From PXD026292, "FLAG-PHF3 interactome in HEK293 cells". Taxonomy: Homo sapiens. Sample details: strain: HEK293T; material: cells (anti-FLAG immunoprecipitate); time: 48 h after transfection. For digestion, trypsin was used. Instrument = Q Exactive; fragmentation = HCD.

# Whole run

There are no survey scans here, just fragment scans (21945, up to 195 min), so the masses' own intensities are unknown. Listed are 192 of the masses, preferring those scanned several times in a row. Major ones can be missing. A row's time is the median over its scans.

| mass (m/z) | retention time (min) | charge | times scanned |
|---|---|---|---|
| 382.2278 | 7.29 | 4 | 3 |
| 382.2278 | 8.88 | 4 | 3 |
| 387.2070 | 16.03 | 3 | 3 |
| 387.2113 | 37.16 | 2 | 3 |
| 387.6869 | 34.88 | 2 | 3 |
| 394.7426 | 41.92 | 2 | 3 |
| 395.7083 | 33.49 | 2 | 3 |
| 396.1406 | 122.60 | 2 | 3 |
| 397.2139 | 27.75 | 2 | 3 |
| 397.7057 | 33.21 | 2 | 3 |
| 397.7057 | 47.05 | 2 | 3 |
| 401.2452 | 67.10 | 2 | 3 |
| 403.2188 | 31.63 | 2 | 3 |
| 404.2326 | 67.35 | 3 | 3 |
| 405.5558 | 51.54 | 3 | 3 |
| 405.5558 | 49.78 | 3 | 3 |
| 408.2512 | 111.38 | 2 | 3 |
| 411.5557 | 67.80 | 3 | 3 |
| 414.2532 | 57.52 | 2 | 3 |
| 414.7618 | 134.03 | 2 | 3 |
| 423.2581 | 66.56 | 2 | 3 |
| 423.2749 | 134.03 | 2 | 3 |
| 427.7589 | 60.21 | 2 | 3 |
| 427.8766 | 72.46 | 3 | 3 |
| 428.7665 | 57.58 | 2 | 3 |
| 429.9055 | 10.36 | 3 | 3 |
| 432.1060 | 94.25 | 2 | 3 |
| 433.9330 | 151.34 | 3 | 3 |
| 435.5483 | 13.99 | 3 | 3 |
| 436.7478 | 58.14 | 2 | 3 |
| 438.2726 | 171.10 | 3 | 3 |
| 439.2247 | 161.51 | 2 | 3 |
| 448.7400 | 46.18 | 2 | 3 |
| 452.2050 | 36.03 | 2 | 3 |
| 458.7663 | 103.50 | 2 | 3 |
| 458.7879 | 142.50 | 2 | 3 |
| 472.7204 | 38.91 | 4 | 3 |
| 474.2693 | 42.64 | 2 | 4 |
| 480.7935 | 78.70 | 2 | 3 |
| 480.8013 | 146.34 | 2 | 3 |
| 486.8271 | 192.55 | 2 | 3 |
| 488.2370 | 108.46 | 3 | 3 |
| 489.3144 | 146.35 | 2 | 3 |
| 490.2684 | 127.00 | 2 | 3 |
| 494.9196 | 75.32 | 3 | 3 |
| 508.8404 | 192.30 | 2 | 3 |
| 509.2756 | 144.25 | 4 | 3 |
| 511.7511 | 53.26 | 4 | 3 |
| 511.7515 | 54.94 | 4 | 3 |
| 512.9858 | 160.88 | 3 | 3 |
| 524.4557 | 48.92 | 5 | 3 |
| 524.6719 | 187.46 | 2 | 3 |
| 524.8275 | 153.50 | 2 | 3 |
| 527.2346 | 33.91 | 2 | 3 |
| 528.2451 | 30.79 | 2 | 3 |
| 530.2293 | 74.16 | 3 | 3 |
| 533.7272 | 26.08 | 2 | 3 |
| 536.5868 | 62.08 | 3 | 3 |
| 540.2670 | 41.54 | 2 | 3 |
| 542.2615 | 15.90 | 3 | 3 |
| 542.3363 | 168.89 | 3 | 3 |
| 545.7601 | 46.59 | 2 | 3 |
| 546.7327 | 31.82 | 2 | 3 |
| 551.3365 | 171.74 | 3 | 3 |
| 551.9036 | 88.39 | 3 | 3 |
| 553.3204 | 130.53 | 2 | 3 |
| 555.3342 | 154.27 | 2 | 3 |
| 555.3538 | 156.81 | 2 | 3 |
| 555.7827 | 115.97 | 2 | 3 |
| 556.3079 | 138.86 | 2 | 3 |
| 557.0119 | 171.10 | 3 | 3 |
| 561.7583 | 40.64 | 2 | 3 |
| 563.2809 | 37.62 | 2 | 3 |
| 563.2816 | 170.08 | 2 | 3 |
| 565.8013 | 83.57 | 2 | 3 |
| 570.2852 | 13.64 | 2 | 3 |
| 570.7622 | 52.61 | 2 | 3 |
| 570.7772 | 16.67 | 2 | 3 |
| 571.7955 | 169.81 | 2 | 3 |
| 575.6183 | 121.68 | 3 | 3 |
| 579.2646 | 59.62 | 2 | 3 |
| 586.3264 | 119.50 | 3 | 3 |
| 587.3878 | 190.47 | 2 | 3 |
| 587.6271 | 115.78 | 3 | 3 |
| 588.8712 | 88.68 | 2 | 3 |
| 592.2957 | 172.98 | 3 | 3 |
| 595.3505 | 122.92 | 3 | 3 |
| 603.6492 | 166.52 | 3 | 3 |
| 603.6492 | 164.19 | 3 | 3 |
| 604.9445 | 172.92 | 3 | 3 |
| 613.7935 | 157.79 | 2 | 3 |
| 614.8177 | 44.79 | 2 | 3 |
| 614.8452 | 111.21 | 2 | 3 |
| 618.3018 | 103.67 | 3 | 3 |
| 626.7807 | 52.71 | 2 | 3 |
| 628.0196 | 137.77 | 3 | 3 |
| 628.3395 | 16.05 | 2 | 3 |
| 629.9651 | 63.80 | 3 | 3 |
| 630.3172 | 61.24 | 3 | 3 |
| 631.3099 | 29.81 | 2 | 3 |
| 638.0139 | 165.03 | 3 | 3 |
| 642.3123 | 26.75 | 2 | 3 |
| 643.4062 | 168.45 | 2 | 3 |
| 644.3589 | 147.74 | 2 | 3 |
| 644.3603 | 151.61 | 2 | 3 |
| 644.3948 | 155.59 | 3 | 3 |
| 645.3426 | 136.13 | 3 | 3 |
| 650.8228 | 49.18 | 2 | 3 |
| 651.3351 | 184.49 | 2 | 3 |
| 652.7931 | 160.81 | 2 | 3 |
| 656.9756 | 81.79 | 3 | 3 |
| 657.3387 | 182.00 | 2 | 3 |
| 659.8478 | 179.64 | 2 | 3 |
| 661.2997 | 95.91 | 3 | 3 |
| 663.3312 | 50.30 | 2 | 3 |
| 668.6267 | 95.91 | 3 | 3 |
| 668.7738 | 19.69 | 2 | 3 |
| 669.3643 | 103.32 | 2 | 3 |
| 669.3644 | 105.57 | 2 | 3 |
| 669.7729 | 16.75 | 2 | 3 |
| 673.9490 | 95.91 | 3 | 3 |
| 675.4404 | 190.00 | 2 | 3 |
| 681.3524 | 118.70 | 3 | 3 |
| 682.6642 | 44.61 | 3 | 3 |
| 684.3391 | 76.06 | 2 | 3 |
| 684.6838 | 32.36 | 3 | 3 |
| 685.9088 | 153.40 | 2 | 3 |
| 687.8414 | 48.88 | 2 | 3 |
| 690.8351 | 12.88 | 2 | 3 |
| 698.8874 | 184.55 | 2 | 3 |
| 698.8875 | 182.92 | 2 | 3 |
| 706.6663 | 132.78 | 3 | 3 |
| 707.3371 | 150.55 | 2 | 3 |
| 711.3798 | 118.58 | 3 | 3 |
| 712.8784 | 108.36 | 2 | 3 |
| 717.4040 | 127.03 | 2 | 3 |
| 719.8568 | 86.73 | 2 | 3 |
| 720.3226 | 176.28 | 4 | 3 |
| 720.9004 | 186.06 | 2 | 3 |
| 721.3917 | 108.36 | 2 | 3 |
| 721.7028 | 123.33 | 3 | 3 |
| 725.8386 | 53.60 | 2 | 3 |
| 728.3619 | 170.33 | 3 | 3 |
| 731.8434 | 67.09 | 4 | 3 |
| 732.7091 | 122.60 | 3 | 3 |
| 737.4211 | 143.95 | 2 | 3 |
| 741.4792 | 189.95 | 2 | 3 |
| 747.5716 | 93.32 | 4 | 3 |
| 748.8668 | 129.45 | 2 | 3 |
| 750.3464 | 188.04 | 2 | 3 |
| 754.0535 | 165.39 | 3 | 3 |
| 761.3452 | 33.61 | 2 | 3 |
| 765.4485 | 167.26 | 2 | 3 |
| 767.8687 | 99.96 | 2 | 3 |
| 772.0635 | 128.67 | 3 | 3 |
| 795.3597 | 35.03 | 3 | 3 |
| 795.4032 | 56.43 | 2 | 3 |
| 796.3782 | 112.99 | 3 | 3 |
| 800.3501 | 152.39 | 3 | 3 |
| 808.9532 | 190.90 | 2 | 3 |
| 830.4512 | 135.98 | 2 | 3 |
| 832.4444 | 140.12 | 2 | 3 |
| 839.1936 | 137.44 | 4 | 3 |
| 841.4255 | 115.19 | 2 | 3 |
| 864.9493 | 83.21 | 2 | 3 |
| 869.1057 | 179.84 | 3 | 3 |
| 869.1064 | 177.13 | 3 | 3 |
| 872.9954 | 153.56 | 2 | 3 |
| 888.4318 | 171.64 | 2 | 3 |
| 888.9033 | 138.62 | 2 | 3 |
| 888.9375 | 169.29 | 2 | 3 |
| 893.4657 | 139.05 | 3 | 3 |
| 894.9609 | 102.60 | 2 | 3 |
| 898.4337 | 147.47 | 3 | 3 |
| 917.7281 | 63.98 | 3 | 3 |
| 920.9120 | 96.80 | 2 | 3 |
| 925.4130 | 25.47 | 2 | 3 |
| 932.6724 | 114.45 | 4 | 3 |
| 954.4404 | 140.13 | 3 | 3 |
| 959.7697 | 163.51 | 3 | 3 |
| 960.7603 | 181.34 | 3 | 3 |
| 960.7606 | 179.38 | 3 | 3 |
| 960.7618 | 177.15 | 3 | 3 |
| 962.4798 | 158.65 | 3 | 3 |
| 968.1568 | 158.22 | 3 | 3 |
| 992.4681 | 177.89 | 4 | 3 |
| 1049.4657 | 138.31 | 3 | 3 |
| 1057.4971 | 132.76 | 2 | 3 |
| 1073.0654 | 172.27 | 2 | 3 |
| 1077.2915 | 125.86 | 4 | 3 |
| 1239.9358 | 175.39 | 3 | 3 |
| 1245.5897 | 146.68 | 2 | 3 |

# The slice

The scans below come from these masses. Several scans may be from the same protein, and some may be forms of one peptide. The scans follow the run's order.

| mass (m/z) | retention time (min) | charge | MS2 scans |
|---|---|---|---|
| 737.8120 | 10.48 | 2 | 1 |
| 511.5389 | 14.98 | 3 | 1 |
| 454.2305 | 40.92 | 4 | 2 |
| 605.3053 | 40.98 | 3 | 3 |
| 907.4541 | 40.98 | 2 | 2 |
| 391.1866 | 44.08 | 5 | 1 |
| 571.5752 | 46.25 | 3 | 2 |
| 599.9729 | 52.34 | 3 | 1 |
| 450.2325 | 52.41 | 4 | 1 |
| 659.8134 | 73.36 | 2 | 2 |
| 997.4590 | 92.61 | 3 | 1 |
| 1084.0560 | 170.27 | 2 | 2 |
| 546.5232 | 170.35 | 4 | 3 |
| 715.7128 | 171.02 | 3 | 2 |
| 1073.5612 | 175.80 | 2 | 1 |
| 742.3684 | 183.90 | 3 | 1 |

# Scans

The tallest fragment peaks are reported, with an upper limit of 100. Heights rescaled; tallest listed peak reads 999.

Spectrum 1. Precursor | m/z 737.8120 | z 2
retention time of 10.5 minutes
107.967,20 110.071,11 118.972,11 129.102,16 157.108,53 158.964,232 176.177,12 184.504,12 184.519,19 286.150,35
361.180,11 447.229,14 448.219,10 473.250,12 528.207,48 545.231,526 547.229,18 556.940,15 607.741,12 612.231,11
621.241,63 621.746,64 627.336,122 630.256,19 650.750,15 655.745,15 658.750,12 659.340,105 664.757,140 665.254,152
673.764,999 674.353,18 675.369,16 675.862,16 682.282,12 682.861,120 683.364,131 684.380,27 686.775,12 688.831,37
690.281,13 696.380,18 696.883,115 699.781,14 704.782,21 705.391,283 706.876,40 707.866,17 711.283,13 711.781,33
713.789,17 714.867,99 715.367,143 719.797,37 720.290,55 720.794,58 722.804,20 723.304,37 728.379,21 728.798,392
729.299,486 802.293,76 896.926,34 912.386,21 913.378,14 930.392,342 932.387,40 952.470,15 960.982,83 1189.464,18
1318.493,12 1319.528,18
Fragment annotation: 930.392 -> y8, 1189.464 -> y11 +GSD, 1318.493 -> y12 +E, 286.150 -> b2 +RE, 545.231 -> b5 +GSD, 682.282 -> b6 +H, 621.241 -> b11++, 664.757 -> b12++ +S, 129.102 -> y1-H2O, 912.386 -> y8-H2O, 913.378 -> y8-NH3, 650.750 -> y12-H2O++, 528.207 -> b5-NH3, 665.254 -> b6-NH3, 612.231 -> b11-H2O++, 655.745 -> b12-H2O++, 728.798 -> precursor-H2O++, 729.299 -> precursor-NH3++, 110.071 -> imm(H), 621.746 -> b11++ iso1
Putative IDs: {"REGSDHSSSFESK, carrying a sodium ion in place of a proton (+21.982 Da) at an undetermined site": "90%"}

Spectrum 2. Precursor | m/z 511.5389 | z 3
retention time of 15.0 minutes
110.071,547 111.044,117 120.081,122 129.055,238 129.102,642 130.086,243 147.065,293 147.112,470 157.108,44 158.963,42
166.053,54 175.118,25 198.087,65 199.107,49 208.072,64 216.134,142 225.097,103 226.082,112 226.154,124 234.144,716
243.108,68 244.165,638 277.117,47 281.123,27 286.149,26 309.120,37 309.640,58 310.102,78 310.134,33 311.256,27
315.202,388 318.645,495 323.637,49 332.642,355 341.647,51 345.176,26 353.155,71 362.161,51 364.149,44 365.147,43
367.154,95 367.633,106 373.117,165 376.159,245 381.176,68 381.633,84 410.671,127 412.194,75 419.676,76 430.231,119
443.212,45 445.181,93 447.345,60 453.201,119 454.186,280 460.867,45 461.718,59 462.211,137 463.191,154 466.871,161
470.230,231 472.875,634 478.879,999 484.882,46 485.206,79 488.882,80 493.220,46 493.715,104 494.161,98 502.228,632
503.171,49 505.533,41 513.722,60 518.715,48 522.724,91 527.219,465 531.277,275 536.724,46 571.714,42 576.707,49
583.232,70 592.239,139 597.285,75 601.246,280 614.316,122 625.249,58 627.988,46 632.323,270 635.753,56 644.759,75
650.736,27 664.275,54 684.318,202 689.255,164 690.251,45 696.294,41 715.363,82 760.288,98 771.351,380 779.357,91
Fragment annotation: 147.112 -> y1 +K, 234.144 -> y2 +S, 597.285 -> y5 +SFE, 684.318 -> y6 +S, 771.351 -> y7 +S, 286.149 -> b2 +RE, 381.633 -> b6++, 129.102 -> y1-H2O, 130.086 -> y1-NH3, 216.134 -> y2-H2O, 345.176 -> y3-H2O, 412.194 -> b4-H3PO4, 527.219 -> b5-H3PO4, 664.275 -> b6-H3PO4, 332.642 -> b6-H3PO4++, 373.117 -> b6-NH3++, 376.159 -> b7-H3PO4++, 419.676 -> b8-H3PO4++, 463.191 -> b9-H3PO4++, 503.171 -> b9-H2O++, 536.724 -> b10-H3PO4++, 576.707 -> b10-H2O++, 601.246 -> b11-H3PO4++, 644.759 -> b12-H3PO4++, 478.879 -> precursor-H3PO4+++, 505.533 -> precursor-H2O+++, 364.149 -> internal SFE, 110.071 -> imm(H), 120.081 -> imm(F)
Putative IDs: {"REGS[Phospho]DHSSSFESK": "95%"}

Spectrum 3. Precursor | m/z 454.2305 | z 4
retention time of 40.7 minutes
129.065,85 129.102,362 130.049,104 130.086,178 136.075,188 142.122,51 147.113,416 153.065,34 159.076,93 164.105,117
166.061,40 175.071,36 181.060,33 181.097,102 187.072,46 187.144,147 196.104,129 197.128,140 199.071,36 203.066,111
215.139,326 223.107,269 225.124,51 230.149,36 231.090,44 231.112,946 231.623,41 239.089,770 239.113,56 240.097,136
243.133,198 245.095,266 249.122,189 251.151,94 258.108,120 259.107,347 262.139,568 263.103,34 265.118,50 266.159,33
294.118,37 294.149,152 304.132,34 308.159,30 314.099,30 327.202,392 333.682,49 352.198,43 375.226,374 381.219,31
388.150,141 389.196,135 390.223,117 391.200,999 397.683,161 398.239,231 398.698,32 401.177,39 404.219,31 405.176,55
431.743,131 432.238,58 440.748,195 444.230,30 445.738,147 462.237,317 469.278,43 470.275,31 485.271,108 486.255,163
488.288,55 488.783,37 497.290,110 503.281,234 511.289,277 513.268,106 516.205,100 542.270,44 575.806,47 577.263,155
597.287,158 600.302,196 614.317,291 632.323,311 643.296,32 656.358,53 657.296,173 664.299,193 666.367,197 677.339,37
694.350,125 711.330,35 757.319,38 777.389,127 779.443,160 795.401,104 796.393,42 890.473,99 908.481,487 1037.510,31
Fragment annotation: 147.113 -> y1 +K, 294.149 -> y2 +M[Oxidation], 391.200 -> y3 +P, 196.104 -> y3++, 462.237 -> y4 +A, 231.623 -> y4++, 577.263 -> y5 +D, 664.299 -> y6 +S, 215.139 -> b2 +IT, 352.198 -> b3 +H, 333.682 -> b6++ +KGE, 779.443 -> b7 +I, 390.223 -> b7++, 908.481 -> b8 +E, 511.289 -> b9++ +I, 575.806 -> b10++ +E, 129.102 -> y1-H2O, 130.086 -> y1-NH3, 230.149 -> y2-CH4SO, 327.202 -> y3-CH4SO, 164.105 -> y3-CH4SO++, 398.239 -> y4-CH4SO, 444.230 -> y4-H2O, 223.107 -> y4-NH3++, 513.268 -> y5-CH4SO, 600.302 -> y6-CH4SO, 197.128 -> b2-H2O, 381.219 -> b7-H2O++, 890.473 -> b8-H2O, 445.738 -> b8-H2O++, 187.144 -> a2
Putative IDs: {"ITHKGEIEIESDAPM[Oxidation]K": "99%"}

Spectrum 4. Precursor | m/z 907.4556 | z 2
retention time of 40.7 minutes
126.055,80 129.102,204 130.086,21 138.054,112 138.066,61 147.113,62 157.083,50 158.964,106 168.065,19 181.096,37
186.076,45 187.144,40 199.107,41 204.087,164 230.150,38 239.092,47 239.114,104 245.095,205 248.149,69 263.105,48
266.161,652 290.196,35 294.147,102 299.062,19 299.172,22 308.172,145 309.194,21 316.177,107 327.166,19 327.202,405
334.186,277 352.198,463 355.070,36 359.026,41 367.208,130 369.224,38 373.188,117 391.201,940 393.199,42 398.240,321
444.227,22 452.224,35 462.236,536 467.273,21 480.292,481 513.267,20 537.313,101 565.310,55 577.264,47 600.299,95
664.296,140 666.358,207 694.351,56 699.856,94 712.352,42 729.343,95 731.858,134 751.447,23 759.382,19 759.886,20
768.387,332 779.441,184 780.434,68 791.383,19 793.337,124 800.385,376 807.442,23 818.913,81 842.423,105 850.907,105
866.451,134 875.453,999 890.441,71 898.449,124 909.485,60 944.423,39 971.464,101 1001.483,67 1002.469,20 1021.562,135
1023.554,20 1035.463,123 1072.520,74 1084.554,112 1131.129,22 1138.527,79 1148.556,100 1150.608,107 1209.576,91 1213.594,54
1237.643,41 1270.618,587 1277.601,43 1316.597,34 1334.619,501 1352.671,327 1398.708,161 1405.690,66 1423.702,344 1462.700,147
Same neutral mass as scan 3, at another charge and at about the same time. The peaks in common include that scan's b3, b7, y1, y2, y3, y4, y5 and y6.
Fragment annotation: 147.113 -> y1 +K, 294.147 -> y2 +M[Oxidation], 391.201 -> y3 +P, 462.236 -> y4 +A, 577.264 -> y5 +D, 664.296 -> y6 +S, 793.337 -> y7 +E, 1035.463 -> y9 +EI, 1148.556 -> y10 +I, 1277.601 -> y11 +E, 1334.619 -> y12 +G, 1462.700 -> y13 +K, 731.858 -> y13++, 800.385 -> y14++ +H, 850.907 -> y15++ +T, 352.198 -> b3 +ITH, 480.292 -> b4 +K, 537.313 -> b5 +G, 666.358 -> b6 +E, 779.441 -> b7 +I, 1021.562 -> b9 +EI, 1150.608 -> b10 +E, 1237.643 -> b11 +S, 1352.671 -> b12 +D, 1423.702 -> b13 +A, 712.352 -> b13++, 129.102 -> y1-H2O, 130.086 -> y1-NH3, 230.150 -> y2-CH4SO, 327.202 -> y3-CH4SO, 373.188 -> y3-H2O, 398.240 -> y4-CH4SO, 444.227 -> y4-H2O, 513.267 -> y5-CH4SO, 600.299 -> y6-CH4SO, 729.343 -> y7-CH4SO, 842.423 -> y8-CH4SO, 971.464 -> y9-CH4SO, 1084.554 -> y10-CH4SO, 1213.594 -> y11-CH4SO, 1270.618 -> y12-CH4SO, 1316.597 -> y12-H2O, 1398.708 -> y13-CH4SO, 699.856 -> y13-CH4SO++, 768.387 -> y14-CH4SO++, 791.383 -> y14-H2O++, 818.913 -> y15-CH4SO++, 334.186 -> b3-H2O, 1405.690 -> b13-H2O, 187.144 -> a2, 751.447 -> a7, 875.453 -> precursor-CH4SO++, 898.449 -> precursor-H2O++, 239.114 -> internal TH, 245.095 -> internal PM[Oxidation], 266.161 -> internal HK, 367.208 -> internal THK, 452.224 -> internal HKGE
Putative IDs: {"ITHKGEIEIESDAPM[Oxidation]K": "99%"}

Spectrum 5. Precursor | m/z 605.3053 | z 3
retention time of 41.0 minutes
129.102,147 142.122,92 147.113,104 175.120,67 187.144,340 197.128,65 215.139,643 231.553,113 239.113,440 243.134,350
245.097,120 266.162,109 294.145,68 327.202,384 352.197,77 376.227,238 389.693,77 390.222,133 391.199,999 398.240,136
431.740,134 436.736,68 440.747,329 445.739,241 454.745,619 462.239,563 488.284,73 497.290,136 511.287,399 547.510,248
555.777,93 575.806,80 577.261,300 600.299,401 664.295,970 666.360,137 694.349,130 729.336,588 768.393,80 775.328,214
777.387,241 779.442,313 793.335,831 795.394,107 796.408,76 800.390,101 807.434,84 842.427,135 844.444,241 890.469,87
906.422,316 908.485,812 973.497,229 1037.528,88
Same neutral mass as scan 3, in a different charge state and at about the same time. Shared peaks include scan 3's b9++, b10++, y1, y2, y3, y4, y5 and y6.
Fragment annotation: 147.113 -> y1 +K, 294.145 -> y2 +M[Oxidation], 391.199 -> y3 +P, 462.239 -> y4 +A, 577.261 -> y5 +D, 664.295 -> y6 +S, 793.335 -> y7 +E, 906.422 -> y8 +I, 800.390 -> y14++, 215.139 -> b2 +IT, 352.197 -> b3 +H, 666.360 -> b6 +KGE, 779.442 -> b7 +I, 390.222 -> b7++, 908.485 -> b8 +E, 454.745 -> b8++, 511.287 -> b9++ +I, 575.806 -> b10++ +E, 129.102 -> y1-H2O, 327.202 -> y3-CH4SO, 398.240 -> y4-CH4SO, 600.299 -> y6-CH4SO, 729.336 -> y7-CH4SO, 775.328 -> y7-H2O, 842.427 -> y8-CH4SO, 768.393 -> y14-CH4SO++, 197.128 -> b2-H2O, 890.469 -> b8-H2O, 445.739 -> b8-H2O++, 187.144 -> a2, 239.113 -> internal TH, 243.134 -> internal EI, 245.097 -> internal PM[Oxidation], 266.162 -> internal HK
Putative IDs: {"ITHKGEIEIESDAPM[Oxidation]K": "99%"}

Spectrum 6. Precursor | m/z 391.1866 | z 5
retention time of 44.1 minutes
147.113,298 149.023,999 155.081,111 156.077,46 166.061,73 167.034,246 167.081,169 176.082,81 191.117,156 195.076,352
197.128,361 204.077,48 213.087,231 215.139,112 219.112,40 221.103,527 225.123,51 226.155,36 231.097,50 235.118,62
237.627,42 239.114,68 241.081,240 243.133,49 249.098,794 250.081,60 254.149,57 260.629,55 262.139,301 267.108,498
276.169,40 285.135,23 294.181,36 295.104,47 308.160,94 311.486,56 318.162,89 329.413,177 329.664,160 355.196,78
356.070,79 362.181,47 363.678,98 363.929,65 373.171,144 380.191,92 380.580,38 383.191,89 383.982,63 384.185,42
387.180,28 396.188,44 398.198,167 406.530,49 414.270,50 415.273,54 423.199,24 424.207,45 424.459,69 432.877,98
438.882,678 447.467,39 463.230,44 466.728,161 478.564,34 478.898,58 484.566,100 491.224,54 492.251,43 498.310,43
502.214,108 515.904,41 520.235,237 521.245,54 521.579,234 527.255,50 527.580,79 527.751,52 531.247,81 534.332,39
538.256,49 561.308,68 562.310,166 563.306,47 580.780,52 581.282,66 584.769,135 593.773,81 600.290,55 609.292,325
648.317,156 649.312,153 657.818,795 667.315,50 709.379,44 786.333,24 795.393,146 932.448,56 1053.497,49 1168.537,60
Fragment annotation: 147.113 -> y1 +K, 262.139 -> y2 +D, 648.317 -> y5 +KEE, 795.393 -> y6 +F, 398.198 -> y6++, 932.448 -> y7 +H, 466.728 -> y7++, 311.486 -> y7+++, 531.247 -> y8++ +E, 580.780 -> y9++ +V, 609.292 -> y10++ +G, 406.530 -> y10+++, 657.818 -> y11++ +P, 438.882 -> y11+++, 484.566 -> y12+++ +H, 527.580 -> y13+++ +E, 521.245 -> b13+++, 373.171 -> y3-H2O, 502.214 -> y4-H2O, 600.290 -> y10-H2O++, 649.312 -> y11-NH3++, 241.081 -> b2-H2O, 231.097 -> a2, 254.149 -> internal PGV, 362.181 -> internal LEH-H2O, 380.191 -> internal LEH, 383.191 -> internal PGVE, 423.199 -> internal GVEH, 667.315 -> internal PGVEHF, 581.282 -> y9++ iso1
Putative IDs: {"EELEHPGVEHFKEEDK": "99%"}

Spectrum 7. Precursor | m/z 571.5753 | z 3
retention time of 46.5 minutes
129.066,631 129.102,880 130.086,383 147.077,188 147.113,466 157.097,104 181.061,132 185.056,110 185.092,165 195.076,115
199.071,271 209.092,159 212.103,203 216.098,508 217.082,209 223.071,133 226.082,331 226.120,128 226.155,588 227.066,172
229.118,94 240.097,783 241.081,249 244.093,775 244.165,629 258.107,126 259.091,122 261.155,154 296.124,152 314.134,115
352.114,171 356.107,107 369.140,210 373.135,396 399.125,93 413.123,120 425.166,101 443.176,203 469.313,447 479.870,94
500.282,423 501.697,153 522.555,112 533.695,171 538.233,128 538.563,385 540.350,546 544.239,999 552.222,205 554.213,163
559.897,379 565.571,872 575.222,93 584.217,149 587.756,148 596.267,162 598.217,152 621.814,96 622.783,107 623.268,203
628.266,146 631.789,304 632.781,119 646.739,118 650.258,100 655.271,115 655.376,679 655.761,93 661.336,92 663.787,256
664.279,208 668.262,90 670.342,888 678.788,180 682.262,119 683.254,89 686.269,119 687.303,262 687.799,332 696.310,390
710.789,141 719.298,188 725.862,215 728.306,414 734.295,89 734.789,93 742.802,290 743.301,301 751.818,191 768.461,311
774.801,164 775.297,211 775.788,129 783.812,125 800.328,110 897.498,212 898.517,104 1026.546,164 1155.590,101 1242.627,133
Fragment annotation: 147.113 -> y1 +K, 261.155 -> y2 +N, 500.282 -> y5 +PAA, 628.266 -> y11++, 663.787 -> y12++ +A, 728.306 -> y13++ +E, 258.107 -> b2 +EQ, 129.102 -> y1-H2O, 130.086 -> y1-NH3, 596.267 -> y11-CH4SO++, 631.789 -> y12-CH4SO++, 655.271 -> y12-NH3++, 696.310 -> y13-CH4SO++, 719.298 -> y13-H2O++, 240.097 -> b2-H2O, 241.081 -> b2-NH3, 369.140 -> b3-H2O, 565.571 -> precursor-H2O+++
Putative IDs: {"EQEAAM[Oxidation]EIQEPAANK with a calcium ion in place of two protons (+37.947 Da); the site is not settled": "40%"}

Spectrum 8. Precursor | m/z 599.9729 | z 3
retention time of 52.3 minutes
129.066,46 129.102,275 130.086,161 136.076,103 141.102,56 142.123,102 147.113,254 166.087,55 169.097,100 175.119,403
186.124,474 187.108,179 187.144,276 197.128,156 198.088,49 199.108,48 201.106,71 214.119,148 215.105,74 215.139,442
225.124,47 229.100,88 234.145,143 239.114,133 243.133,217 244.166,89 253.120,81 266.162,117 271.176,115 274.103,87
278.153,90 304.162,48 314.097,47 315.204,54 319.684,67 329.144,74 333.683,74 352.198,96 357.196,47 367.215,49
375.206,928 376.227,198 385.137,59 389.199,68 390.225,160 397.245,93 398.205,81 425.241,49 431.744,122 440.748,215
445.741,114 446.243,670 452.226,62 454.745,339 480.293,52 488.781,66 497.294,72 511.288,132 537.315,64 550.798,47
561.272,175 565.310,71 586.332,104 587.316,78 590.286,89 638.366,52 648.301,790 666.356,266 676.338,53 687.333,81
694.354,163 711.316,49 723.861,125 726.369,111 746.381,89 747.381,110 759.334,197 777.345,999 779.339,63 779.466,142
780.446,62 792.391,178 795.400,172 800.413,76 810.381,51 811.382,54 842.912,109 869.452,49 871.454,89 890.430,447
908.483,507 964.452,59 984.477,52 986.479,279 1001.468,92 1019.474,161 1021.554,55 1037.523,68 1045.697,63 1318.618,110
Against scan 3, this peptide measures about 16.00 Da lighter. Shared peaks include that scan's b2, b3, b6++, b7++, b8, b9++ and y1. Moved by the same mass: scan 3's y2 to 278.153, y3 to 375.206, y4 to 446.243, y5 to 561.272, y6 to 648.301.
Fragment annotation: 147.113 -> y1 +K, 278.153 -> y2 +M, 375.206 -> y3 +P, 446.243 -> y4 +A, 561.272 -> y5 +D, 648.301 -> y6 +S, 777.345 -> y7 +E, 890.430 -> y8 +I, 1019.474 -> y9 +E, 1318.618 -> y12 +GEI, 723.861 -> y13++ +K, 792.391 -> y14++ +H, 842.912 -> y15++ +T, 215.139 -> b2 +IT, 352.198 -> b3 +H, 480.293 -> b4 +K, 537.315 -> b5 +G, 666.356 -> b6 +E, 333.683 -> b6++, 390.225 -> b7++ +I, 908.483 -> b8 +E, 454.745 -> b8++, 511.288 -> b9++ +I, 129.102 -> y1-H2O, 130.086 -> y1-NH3, 357.196 -> y3-H2O, 759.334 -> y7-H2O, 1001.468 -> y9-H2O, 197.128 -> b2-H2O, 445.741 -> b8-H2O++, 187.144 -> a2, 638.366 -> a6, 141.102 -> internal AP-CO, 169.097 -> internal AP, 186.124 -> internal KG, 201.106 -> internal PM-CO, 225.124 -> internal EI-H2O, 229.100 -> internal PM, 239.114 -> internal TH, 243.133 -> internal EI, 266.162 -> internal HK, 274.103 -> internal SDA, 452.226 -> internal HKGE
Putative IDs: {"ITHKGEIEIESDAPMK": "99%"}

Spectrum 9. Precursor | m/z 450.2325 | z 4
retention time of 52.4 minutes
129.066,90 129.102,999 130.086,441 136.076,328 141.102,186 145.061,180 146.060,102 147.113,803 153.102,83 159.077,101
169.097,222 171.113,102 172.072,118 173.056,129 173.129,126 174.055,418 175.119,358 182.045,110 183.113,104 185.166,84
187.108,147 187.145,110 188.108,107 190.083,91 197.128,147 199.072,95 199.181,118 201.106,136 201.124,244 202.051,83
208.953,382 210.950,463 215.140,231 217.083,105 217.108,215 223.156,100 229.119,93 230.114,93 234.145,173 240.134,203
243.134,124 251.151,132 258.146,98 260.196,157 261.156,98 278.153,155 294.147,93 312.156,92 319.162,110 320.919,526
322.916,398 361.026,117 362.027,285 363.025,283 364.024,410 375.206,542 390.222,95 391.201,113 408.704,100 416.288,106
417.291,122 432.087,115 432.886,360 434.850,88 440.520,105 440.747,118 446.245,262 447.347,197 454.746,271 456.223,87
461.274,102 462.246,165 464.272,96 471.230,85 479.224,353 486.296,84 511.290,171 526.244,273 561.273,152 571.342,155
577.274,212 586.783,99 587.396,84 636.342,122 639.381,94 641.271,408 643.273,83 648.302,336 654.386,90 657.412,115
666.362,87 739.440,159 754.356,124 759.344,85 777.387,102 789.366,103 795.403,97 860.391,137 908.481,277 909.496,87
Same neutral mass as scan 8, at another charge and at about the same time. Shared peaks include that scan's b8++, b9++, y1, y2, y3, y4, y5 and y6.
Fragment annotation: 147.113 -> y1 +K, 278.153 -> y2 +M, 375.206 -> y3 +P, 188.108 -> y3++, 446.245 -> y4 +A, 561.273 -> y5 +D, 648.302 -> y6 +S, 215.140 -> b2 +IT, 666.362 -> b6, 390.222 -> b7++ +I, 908.481 -> b8 +E, 454.746 -> b8++, 511.290 -> b9++ +I, 129.102 -> y1-H2O, 130.086 -> y1-NH3, 759.344 -> y7-H2O, 197.128 -> b2-H2O, 187.145 -> a2
Putative IDs: {"ITHKGEIEIESDAPMK": "99%"}

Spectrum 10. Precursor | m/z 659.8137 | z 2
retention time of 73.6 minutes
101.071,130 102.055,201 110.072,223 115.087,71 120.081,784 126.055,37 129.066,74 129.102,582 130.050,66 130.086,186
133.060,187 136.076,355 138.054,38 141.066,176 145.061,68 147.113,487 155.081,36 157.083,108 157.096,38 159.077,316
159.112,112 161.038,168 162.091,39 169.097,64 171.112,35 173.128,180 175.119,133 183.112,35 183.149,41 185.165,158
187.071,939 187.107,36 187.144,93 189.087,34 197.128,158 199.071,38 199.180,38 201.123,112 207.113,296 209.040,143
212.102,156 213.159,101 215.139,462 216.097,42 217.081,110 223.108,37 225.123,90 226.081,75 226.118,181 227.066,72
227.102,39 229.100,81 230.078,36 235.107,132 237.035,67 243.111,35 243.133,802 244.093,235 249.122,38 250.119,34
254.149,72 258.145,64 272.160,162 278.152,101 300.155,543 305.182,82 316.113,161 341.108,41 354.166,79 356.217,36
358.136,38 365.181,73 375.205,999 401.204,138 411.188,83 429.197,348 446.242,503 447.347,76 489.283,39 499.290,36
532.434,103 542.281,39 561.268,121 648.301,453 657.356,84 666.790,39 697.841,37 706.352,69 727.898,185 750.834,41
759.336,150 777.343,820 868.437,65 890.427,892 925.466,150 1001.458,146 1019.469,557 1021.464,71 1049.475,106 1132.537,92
Relative to scan 8, this peptide measures about 479.28 Da lighter. Recurring here: scan 8's y2, y3, y4, y5, y6, y7, y8 and y9. Moved by the same mass: that scan's b6 to 187.071 (b2 here), b8 to 429.197 (b4 here).
Fragment annotation: 147.113 -> y1 +K, 278.152 -> y2 +M, 375.205 -> y3 +P, 446.242 -> y4 +A, 561.268 -> y5 +D, 648.301 -> y6 +S, 777.343 -> y7 +E, 890.427 -> y8 +I, 1019.469 -> y9 +E, 187.071 -> b2 +GE, 300.155 -> b3 +I, 429.197 -> b4 +E, 542.281 -> b5 +I, 129.102 -> y1-H2O, 130.086 -> y1-NH3, 759.336 -> y7-H2O, 1001.458 -> y9-H2O, 411.188 -> b4-H2O, 159.077 -> a2, 272.160 -> a3, 401.204 -> a4, 169.097 -> internal AP, 189.087 -> internal ES-CO, 199.071 -> internal ES-H2O, 215.139 -> internal EI-CO, 217.081 -> internal ES, 225.123 -> internal EI-H2O, 229.100 -> internal PM, 243.133 -> internal EI, 356.217 -> internal IEI, 102.055 -> imm(E)
Putative IDs: {"GEIEIESDAPMK": "99%"}

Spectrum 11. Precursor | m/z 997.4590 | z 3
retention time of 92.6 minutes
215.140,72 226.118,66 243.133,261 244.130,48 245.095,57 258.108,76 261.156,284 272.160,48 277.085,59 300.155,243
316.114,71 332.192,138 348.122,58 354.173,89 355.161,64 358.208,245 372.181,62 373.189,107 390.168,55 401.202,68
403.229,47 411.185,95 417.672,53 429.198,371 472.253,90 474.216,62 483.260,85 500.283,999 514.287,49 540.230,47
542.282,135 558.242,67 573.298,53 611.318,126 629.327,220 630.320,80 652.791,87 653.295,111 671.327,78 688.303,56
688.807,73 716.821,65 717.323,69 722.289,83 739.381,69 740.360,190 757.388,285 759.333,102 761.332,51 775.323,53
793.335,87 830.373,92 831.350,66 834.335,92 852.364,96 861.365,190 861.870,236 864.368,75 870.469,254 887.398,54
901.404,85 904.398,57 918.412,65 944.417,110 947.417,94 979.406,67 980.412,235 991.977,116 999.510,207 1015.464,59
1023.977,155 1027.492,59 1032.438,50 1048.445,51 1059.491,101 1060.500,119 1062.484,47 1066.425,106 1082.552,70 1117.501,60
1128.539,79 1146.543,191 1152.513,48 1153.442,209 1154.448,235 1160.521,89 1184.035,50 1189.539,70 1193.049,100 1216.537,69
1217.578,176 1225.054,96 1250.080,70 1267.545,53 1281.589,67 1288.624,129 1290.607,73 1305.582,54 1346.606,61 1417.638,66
Compared with scan 10, the neutral mass is about 1671.74 Da heavier. Shared peaks include scan 10's b3, b4 and b5.
Fragment annotation: 261.156 -> y2 +NK, 332.192 -> y3 +A, 403.229 -> y4 +A, 500.283 -> y5 +P, 629.327 -> y6 +E, 757.388 -> y7 +Q, 870.469 -> y8 +I, 999.510 -> y9 +E, 1146.543 -> y10 +M[Oxidation], 1217.578 -> y11 +A, 1288.624 -> y12 +A, 1023.977 -> y18++, 1059.491 -> y19++ +A, 1160.521 -> y21++ +SD, 1225.054 -> y22++ +E, 1281.589 -> y23++ +I, 300.155 -> b3 +GEI, 429.198 -> b4 +E, 542.282 -> b5 +I, 671.327 -> b6 +E, 944.417 -> b9 +SDA, 887.398 -> b16++, 1117.501 -> b20++, 244.130 -> y2-NH3, 483.260 -> y5-NH3, 611.318 -> y6-H2O, 739.381 -> y7-H2O, 1082.552 -> y10-CH4SO, 1128.539 -> y10-H2O, 991.977 -> y18-CH4SO++, 1015.464 -> y18-NH3++, 1027.492 -> y19-CH4SO++, 1193.049 -> y22-CH4SO++, 1216.537 -> y22-NH3++, 411.185 -> b4-H2O, 272.160 -> a3, 401.202 -> a4, 514.287 -> a5, 215.140 -> internal EI-CO, 243.133 -> internal EI, 245.095 -> internal PM[Oxidation], 258.108 -> internal EQ, 277.085 -> internal M[Oxidation]E, 348.122 -> internal AM[Oxidation]E, 355.161 -> internal QEP, 373.189 -> internal PM[Oxidation]K, 390.168 -> internal M[Oxidation]EI, 759.333 -> internal PM[Oxidation]KEQE
Putative IDs: {"GEIEIESDAPM[Oxidation]KEQEAAM[Oxidation]EIQEPAANK": "99%"}
Probable co-eluting peptide: LSHEDDHILEDAGSSDISSDAAC[Methylthio]TNPNK, 3+, precursor 996.43. Ions: 358.208 -> y3, 472.253 -> y4, 573.298 -> y5, 793.335 -> y7, 834.335 -> b7, 864.368 -> y8, 947.417 -> b8, 1060.500 -> b9, 1066.425 -> y10

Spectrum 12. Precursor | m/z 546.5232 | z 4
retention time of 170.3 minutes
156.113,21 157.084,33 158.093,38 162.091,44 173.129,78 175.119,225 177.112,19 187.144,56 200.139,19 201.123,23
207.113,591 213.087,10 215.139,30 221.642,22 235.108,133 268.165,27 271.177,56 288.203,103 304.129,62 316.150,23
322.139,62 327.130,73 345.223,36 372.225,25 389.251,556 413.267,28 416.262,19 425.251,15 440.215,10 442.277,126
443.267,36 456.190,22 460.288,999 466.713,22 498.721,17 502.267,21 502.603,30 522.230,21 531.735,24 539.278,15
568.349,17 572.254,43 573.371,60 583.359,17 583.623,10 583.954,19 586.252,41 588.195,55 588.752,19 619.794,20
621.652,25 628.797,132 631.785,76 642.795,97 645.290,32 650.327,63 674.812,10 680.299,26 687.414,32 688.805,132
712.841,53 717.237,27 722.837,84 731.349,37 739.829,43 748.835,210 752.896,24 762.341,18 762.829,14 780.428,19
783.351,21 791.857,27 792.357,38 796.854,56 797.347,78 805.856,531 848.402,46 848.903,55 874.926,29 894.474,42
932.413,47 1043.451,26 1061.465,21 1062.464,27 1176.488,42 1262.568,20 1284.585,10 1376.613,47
Fragment annotation: 175.119 -> y1 +R, 288.203 -> y2 +I, 389.251 -> y3 +T, 460.288 -> y4 +A, 573.371 -> y5 +I, 687.414 -> y6 +N, 874.926 -> y15++, 235.108 -> b2 +SF, 322.139 -> b3 +S, 588.195 -> b5 +LD[Cation:Ca], 717.237 -> b6 +E, 1284.585 -> b11, 158.093 -> y1-NH3, 271.177 -> y2-NH3, 372.225 -> y3-NH3, 442.277 -> y4-H2O, 221.642 -> y4-H2O++, 304.129 -> b3-H2O, 207.113 -> a2, 173.129 -> internal SL-CO, 187.144 -> internal TI-CO, 201.123 -> internal SL, 213.087 -> internal PD, 215.139 -> internal TI, 327.130 -> internal PDN, 440.215 -> internal IPDN, 568.349 -> internal PPLFI
Putative IDs: {"SFSLDEPPLFIPDNIATIR with a calcium ion in place of two protons (+37.947 Da) (unlocalised)": "90%"}

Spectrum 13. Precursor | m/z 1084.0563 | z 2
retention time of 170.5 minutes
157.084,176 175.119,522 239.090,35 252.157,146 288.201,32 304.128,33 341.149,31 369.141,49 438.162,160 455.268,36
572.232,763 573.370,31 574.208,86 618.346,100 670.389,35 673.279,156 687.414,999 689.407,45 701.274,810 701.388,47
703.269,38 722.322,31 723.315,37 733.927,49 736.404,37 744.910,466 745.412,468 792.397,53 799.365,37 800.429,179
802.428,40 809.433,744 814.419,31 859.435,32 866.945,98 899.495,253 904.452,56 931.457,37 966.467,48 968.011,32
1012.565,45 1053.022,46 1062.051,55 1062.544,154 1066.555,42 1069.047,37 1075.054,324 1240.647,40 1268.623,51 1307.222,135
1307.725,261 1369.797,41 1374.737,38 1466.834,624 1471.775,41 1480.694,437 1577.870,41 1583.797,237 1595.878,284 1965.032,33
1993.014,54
Compared with scan 12, the neutral mass is about 15.97 Da lighter. The peaks in common include that scan's y1, y2, y5 and y6. Shifted by that mass, divided by the ion's charge: scan 12's b5 to 572.232, b6 to 701.274, b11 to 1268.623, y15++ to 866.945.
Fragment annotation: 175.119 -> y1 +R, 288.201 -> y2 +I, 573.370 -> y5 +IAT, 687.414 -> y6 +N, 899.495 -> y8 +PD, 1012.565 -> y9 +I, 1369.797 -> y12 +PLF, 1466.834 -> y13 +P, 733.927 -> y13++, 1595.878 -> y14 +E, 866.945 -> y15++ +D[Cation:Na], 572.232 -> b5, 701.274 -> b6 +E, 1268.623 -> b11, 1480.694 -> b13 +PD, 670.389 -> y6-NH3, 1577.870 -> y14-H2O, 304.128 -> b3-H2O, 673.279 -> a6, 1075.054 -> precursor-H2O++, 455.268 -> internal PPLF
Putative IDs: {"SFSLDEPPLFIPDNIATIR and a sodium ion in place of a proton (+21.982 Da), position not fixed by the fragments": "90%"}

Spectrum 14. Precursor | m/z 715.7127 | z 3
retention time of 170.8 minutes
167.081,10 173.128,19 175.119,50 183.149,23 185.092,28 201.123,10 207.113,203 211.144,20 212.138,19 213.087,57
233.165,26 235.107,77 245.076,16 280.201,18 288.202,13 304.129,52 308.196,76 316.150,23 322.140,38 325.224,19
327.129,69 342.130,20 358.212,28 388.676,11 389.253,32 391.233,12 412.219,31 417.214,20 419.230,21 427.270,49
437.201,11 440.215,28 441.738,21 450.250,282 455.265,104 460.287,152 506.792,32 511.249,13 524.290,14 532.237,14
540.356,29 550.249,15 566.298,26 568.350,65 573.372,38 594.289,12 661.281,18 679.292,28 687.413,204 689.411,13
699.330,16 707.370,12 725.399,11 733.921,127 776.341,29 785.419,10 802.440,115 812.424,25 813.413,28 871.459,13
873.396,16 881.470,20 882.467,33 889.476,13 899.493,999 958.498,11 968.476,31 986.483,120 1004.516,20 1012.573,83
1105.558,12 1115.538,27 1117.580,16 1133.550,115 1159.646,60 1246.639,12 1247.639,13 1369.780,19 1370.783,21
Relative to scan 13, this peptide measures about 21.98 Da lighter. The peaks in common include that scan's y1, y2, y5, y6, y8, y9, y12 and y13++. Shifted by that mass: that scan's b5 to 550.249, b6 to 679.292, b11 to 1246.639.
Fragment annotation: 175.119 -> y1 +R, 288.202 -> y2 +I, 389.253 -> y3 +T, 460.287 -> y4 +A, 573.372 -> y5 +I, 687.413 -> y6 +N, 802.440 -> y7 +D, 899.493 -> y8 +P, 450.250 -> y8++, 1012.573 -> y9 +I, 506.792 -> y9++, 1159.646 -> y10 +F, 1369.780 -> y12 +PL, 733.921 -> y13++ +P, 235.107 -> b2 +SF, 322.140 -> b3 +S, 550.249 -> b5 +LD, 679.292 -> b6 +E, 776.341 -> b7 +P, 873.396 -> b8 +P, 986.483 -> b9 +L, 1133.550 -> b10 +F, 1246.639 -> b11 +I, 785.419 -> y7-NH3, 882.467 -> y8-NH3, 441.738 -> y8-NH3++, 304.129 -> b3-H2O, 417.214 -> b4-H2O, 532.237 -> b5-H2O, 661.281 -> b6-H2O, 968.476 -> b9-H2O, 1115.538 -> b10-H2O, 207.113 -> a2, 1105.558 -> a10, 173.128 -> internal SL-CO, 183.149 -> internal PL-CO, 185.092 -> internal PD-CO, 201.123 -> internal SL, 211.144 -> internal PL, 213.087 -> internal PD, 245.076 -> internal DE, 308.196 -> internal PPL, 316.150 -> internal SLD, 327.129 -> internal PDN, 342.130 -> internal DEP, 358.212 -> internal PLF, 440.215 -> internal IPDN, 455.265 -> internal PPLF, 511.249 -> internal PDNIA, 568.350 -> internal PPLFI, 1247.639 -> b11 iso1, 1370.783 -> y12 iso1
Putative IDs: {"SFSLDEPPLFIPDNIATIR": "99%"}

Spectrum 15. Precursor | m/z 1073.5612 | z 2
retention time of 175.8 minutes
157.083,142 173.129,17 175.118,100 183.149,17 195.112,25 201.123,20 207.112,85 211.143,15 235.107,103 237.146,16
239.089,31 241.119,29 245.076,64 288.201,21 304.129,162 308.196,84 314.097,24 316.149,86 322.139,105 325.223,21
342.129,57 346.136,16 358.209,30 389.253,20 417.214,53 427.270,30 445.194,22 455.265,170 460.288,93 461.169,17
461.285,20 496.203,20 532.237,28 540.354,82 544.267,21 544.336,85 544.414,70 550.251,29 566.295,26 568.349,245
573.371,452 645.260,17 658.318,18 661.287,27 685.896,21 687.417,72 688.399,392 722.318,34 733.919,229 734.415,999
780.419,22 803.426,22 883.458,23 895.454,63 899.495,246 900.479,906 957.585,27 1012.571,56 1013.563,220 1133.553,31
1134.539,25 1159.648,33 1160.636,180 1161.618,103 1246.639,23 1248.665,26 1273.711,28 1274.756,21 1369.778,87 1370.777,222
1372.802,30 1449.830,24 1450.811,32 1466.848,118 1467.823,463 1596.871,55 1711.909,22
Against scan 14, the neutral mass is about 0.99 Da heavier. The peaks in common include that scan's b5, b10, b11, y1, y2, y3, y4 and y5. Shifted by that mass: that scan's y6 to 688.399, y7 to 803.426, y8 to 900.479, y9 to 1013.563, y10 to 1160.636.
Fragment annotation: 175.118 -> y1 +R, 288.201 -> y2 +I, 389.253 -> y3 +T, 460.288 -> y4 +A, 573.371 -> y5 +I, 688.399 -> y6 +N[Deamidated], 803.426 -> y7 +D, 900.479 -> y8 +P, 1013.563 -> y9 +I, 1160.636 -> y10 +F, 1273.711 -> y11 +L, 1370.777 -> y12 +P, 685.896 -> y12++, 1467.823 -> y13 +P, 734.415 -> y13++, 1596.871 -> y14 +E, 1711.909 -> y15 +D, 235.107 -> b2 +SF, 322.139 -> b3 +S, 550.251 -> b5 +LD, 1133.553 -> b10, 1246.639 -> b11 +I, 883.458 -> y8-NH3, 1449.830 -> y13-H2O, 1450.811 -> y13-NH3, 304.129 -> b3-H2O, 417.214 -> b4-H2O, 532.237 -> b5-H2O, 661.287 -> b6-H2O, 207.112 -> a2, 173.129 -> internal SL-CO, 183.149 -> internal PL-CO, 195.112 -> internal PP, 201.123 -> internal SL, 211.143 -> internal PL, 245.076 -> internal DE, 308.196 -> internal PPL, 316.149 -> internal SLD, 342.129 -> internal DEP, 445.194 -> internal SLDE, 455.265 -> internal PPLF, 568.349 -> internal PPLFI
Putative IDs: {"SFSLDEPPLFIPDN[Deamidated]IATIR": "98%"}

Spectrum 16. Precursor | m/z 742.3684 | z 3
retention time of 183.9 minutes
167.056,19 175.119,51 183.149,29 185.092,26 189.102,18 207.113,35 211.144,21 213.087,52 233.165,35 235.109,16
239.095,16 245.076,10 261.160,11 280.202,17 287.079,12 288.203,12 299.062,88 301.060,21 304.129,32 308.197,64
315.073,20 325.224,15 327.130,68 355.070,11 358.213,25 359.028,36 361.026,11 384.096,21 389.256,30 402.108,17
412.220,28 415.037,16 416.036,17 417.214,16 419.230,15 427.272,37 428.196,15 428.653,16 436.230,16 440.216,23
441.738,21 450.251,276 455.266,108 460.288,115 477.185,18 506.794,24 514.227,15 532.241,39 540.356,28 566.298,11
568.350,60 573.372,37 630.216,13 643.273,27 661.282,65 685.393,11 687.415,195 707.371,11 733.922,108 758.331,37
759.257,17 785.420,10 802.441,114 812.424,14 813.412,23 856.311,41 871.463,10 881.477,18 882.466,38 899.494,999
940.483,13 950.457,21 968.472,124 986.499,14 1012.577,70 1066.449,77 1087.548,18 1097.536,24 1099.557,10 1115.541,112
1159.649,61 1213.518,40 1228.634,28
Against scan 14, the neutral mass is about 79.97 Da heavier. Shared peaks include that scan's y6, y7, y8, y8++, y9, y9++, y10 and y13++. Moved by the same mass: scan 14's b2 to 315.073, b3 to 402.108, b5 to 630.216, b6 to 759.257, b7 to 856.311.
Fragment annotation: 175.119 -> y1 +R, 288.203 -> y2 +I, 460.288 -> y4 +AT, 573.372 -> y5 +I, 687.415 -> y6 +N, 802.441 -> y7 +D, 899.494 -> y8 +P, 450.251 -> y8++, 1012.577 -> y9 +I, 506.794 -> y9++, 1159.649 -> y10 +F, 685.393 -> y12++ +PL, 733.922 -> y13++ +P, 315.073 -> b2 +S[Phospho]F, 402.108 -> b3 +S, 630.216 -> b5 +LD, 759.257 -> b6 +E, 856.311 -> b7 +P, 1066.449 -> b9 +PL, 1213.518 -> b10 +F, 785.420 -> y7-NH3, 881.477 -> y8-H2O, 882.466 -> y8-NH3, 441.738 -> y8-NH3++, 304.129 -> b3-H3PO4, 384.096 -> b3-H2O, 417.214 -> b4-H3PO4, 532.241 -> b5-H3PO4, 661.282 -> b6-H3PO4, 758.331 -> b7-H3PO4, 968.472 -> b9-H3PO4, 1115.541 -> b10-H3PO4, 1228.634 -> b11-H3PO4, 287.079 -> a2, 183.149 -> internal PL-CO, 185.092 -> internal PD-CO, 207.113 -> internal FS-CO, 211.144 -> internal PL, 213.087 -> internal PD, 233.165 -> internal LF-CO, 235.109 -> internal FS, 245.076 -> internal DE, 261.160 -> internal LF, 308.197 -> internal PPL, 327.130 -> internal PDN, 358.213 -> internal PLF, 440.216 -> internal IPDN, 455.266 -> internal PPLF, 568.350 -> internal PPLFI
Putative IDs: {"S[Phospho]FSLDEPPLFIPDNIATIR": "55%", "SFS[Phospho]LDEPPLFIPDNIATIR": "40%"}
The peaks do not settle the modification site.

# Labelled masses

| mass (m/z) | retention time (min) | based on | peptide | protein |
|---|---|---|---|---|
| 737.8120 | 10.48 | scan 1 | REGSDHSSSFESK and a sodium ion in place of a proton (+21.982 Da), position not fixed by the fragments | PHF3 |
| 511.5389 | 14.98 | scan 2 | REGS[Phospho]DHSSSFESK | PHF3 |
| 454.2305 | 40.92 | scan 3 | ITHKGEIEIESDAPM[Oxidation]K | PHF3 |
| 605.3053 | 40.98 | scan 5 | ITHKGEIEIESDAPM[Oxidation]K | PHF3 |
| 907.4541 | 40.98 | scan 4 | ITHKGEIEIESDAPM[Oxidation]K | PHF3 |
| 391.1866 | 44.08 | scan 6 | EELEHPGVEHFKEEDK | PHF3 |
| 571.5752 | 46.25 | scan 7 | EQEAAM[Oxidation]EIQEPAANK plus a calcium ion in place of two protons (+37.947 Da), site not determined (only a guess) | PHF3, if the peptide is right |
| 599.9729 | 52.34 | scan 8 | ITHKGEIEIESDAPMK | PHF3 |
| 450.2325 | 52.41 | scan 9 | ITHKGEIEIESDAPMK | PHF3 |
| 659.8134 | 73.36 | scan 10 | GEIEIESDAPMK | PHF3 |
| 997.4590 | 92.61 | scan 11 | GEIEIESDAPM[Oxidation]KEQEAAM[Oxidation]EIQEPAANK | PHF3 |
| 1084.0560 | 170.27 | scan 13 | SFSLDEPPLFIPDNIATIR with a sodium ion in place of a proton (+21.982 Da) (unlocalised) | PHF3 |
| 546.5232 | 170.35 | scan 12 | SFSLDEPPLFIPDNIATIR plus a calcium ion in place of two protons (+37.947 Da), site not determined | PHF3 |
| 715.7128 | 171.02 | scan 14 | SFSLDEPPLFIPDNIATIR | PHF3 |
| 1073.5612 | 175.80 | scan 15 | SFSLDEPPLFIPDN[Deamidated]IATIR | PHF3 |
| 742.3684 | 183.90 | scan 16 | S[Phospho]FSLDEPPLFIPDNIATIR (site uncertain) | PHF3 |

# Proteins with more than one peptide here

- Scans 1, 2, 3, 4, 5, 6, 8, 9, 10, 11, 12, 13, 14, 15 and 16: 6 peptides of PHD finger protein 3 (PHF3, Q92576). These scans cover residues 645-660, 680-711 and 1053-1083 of its 2039 residues. Scan 7 may belong here too.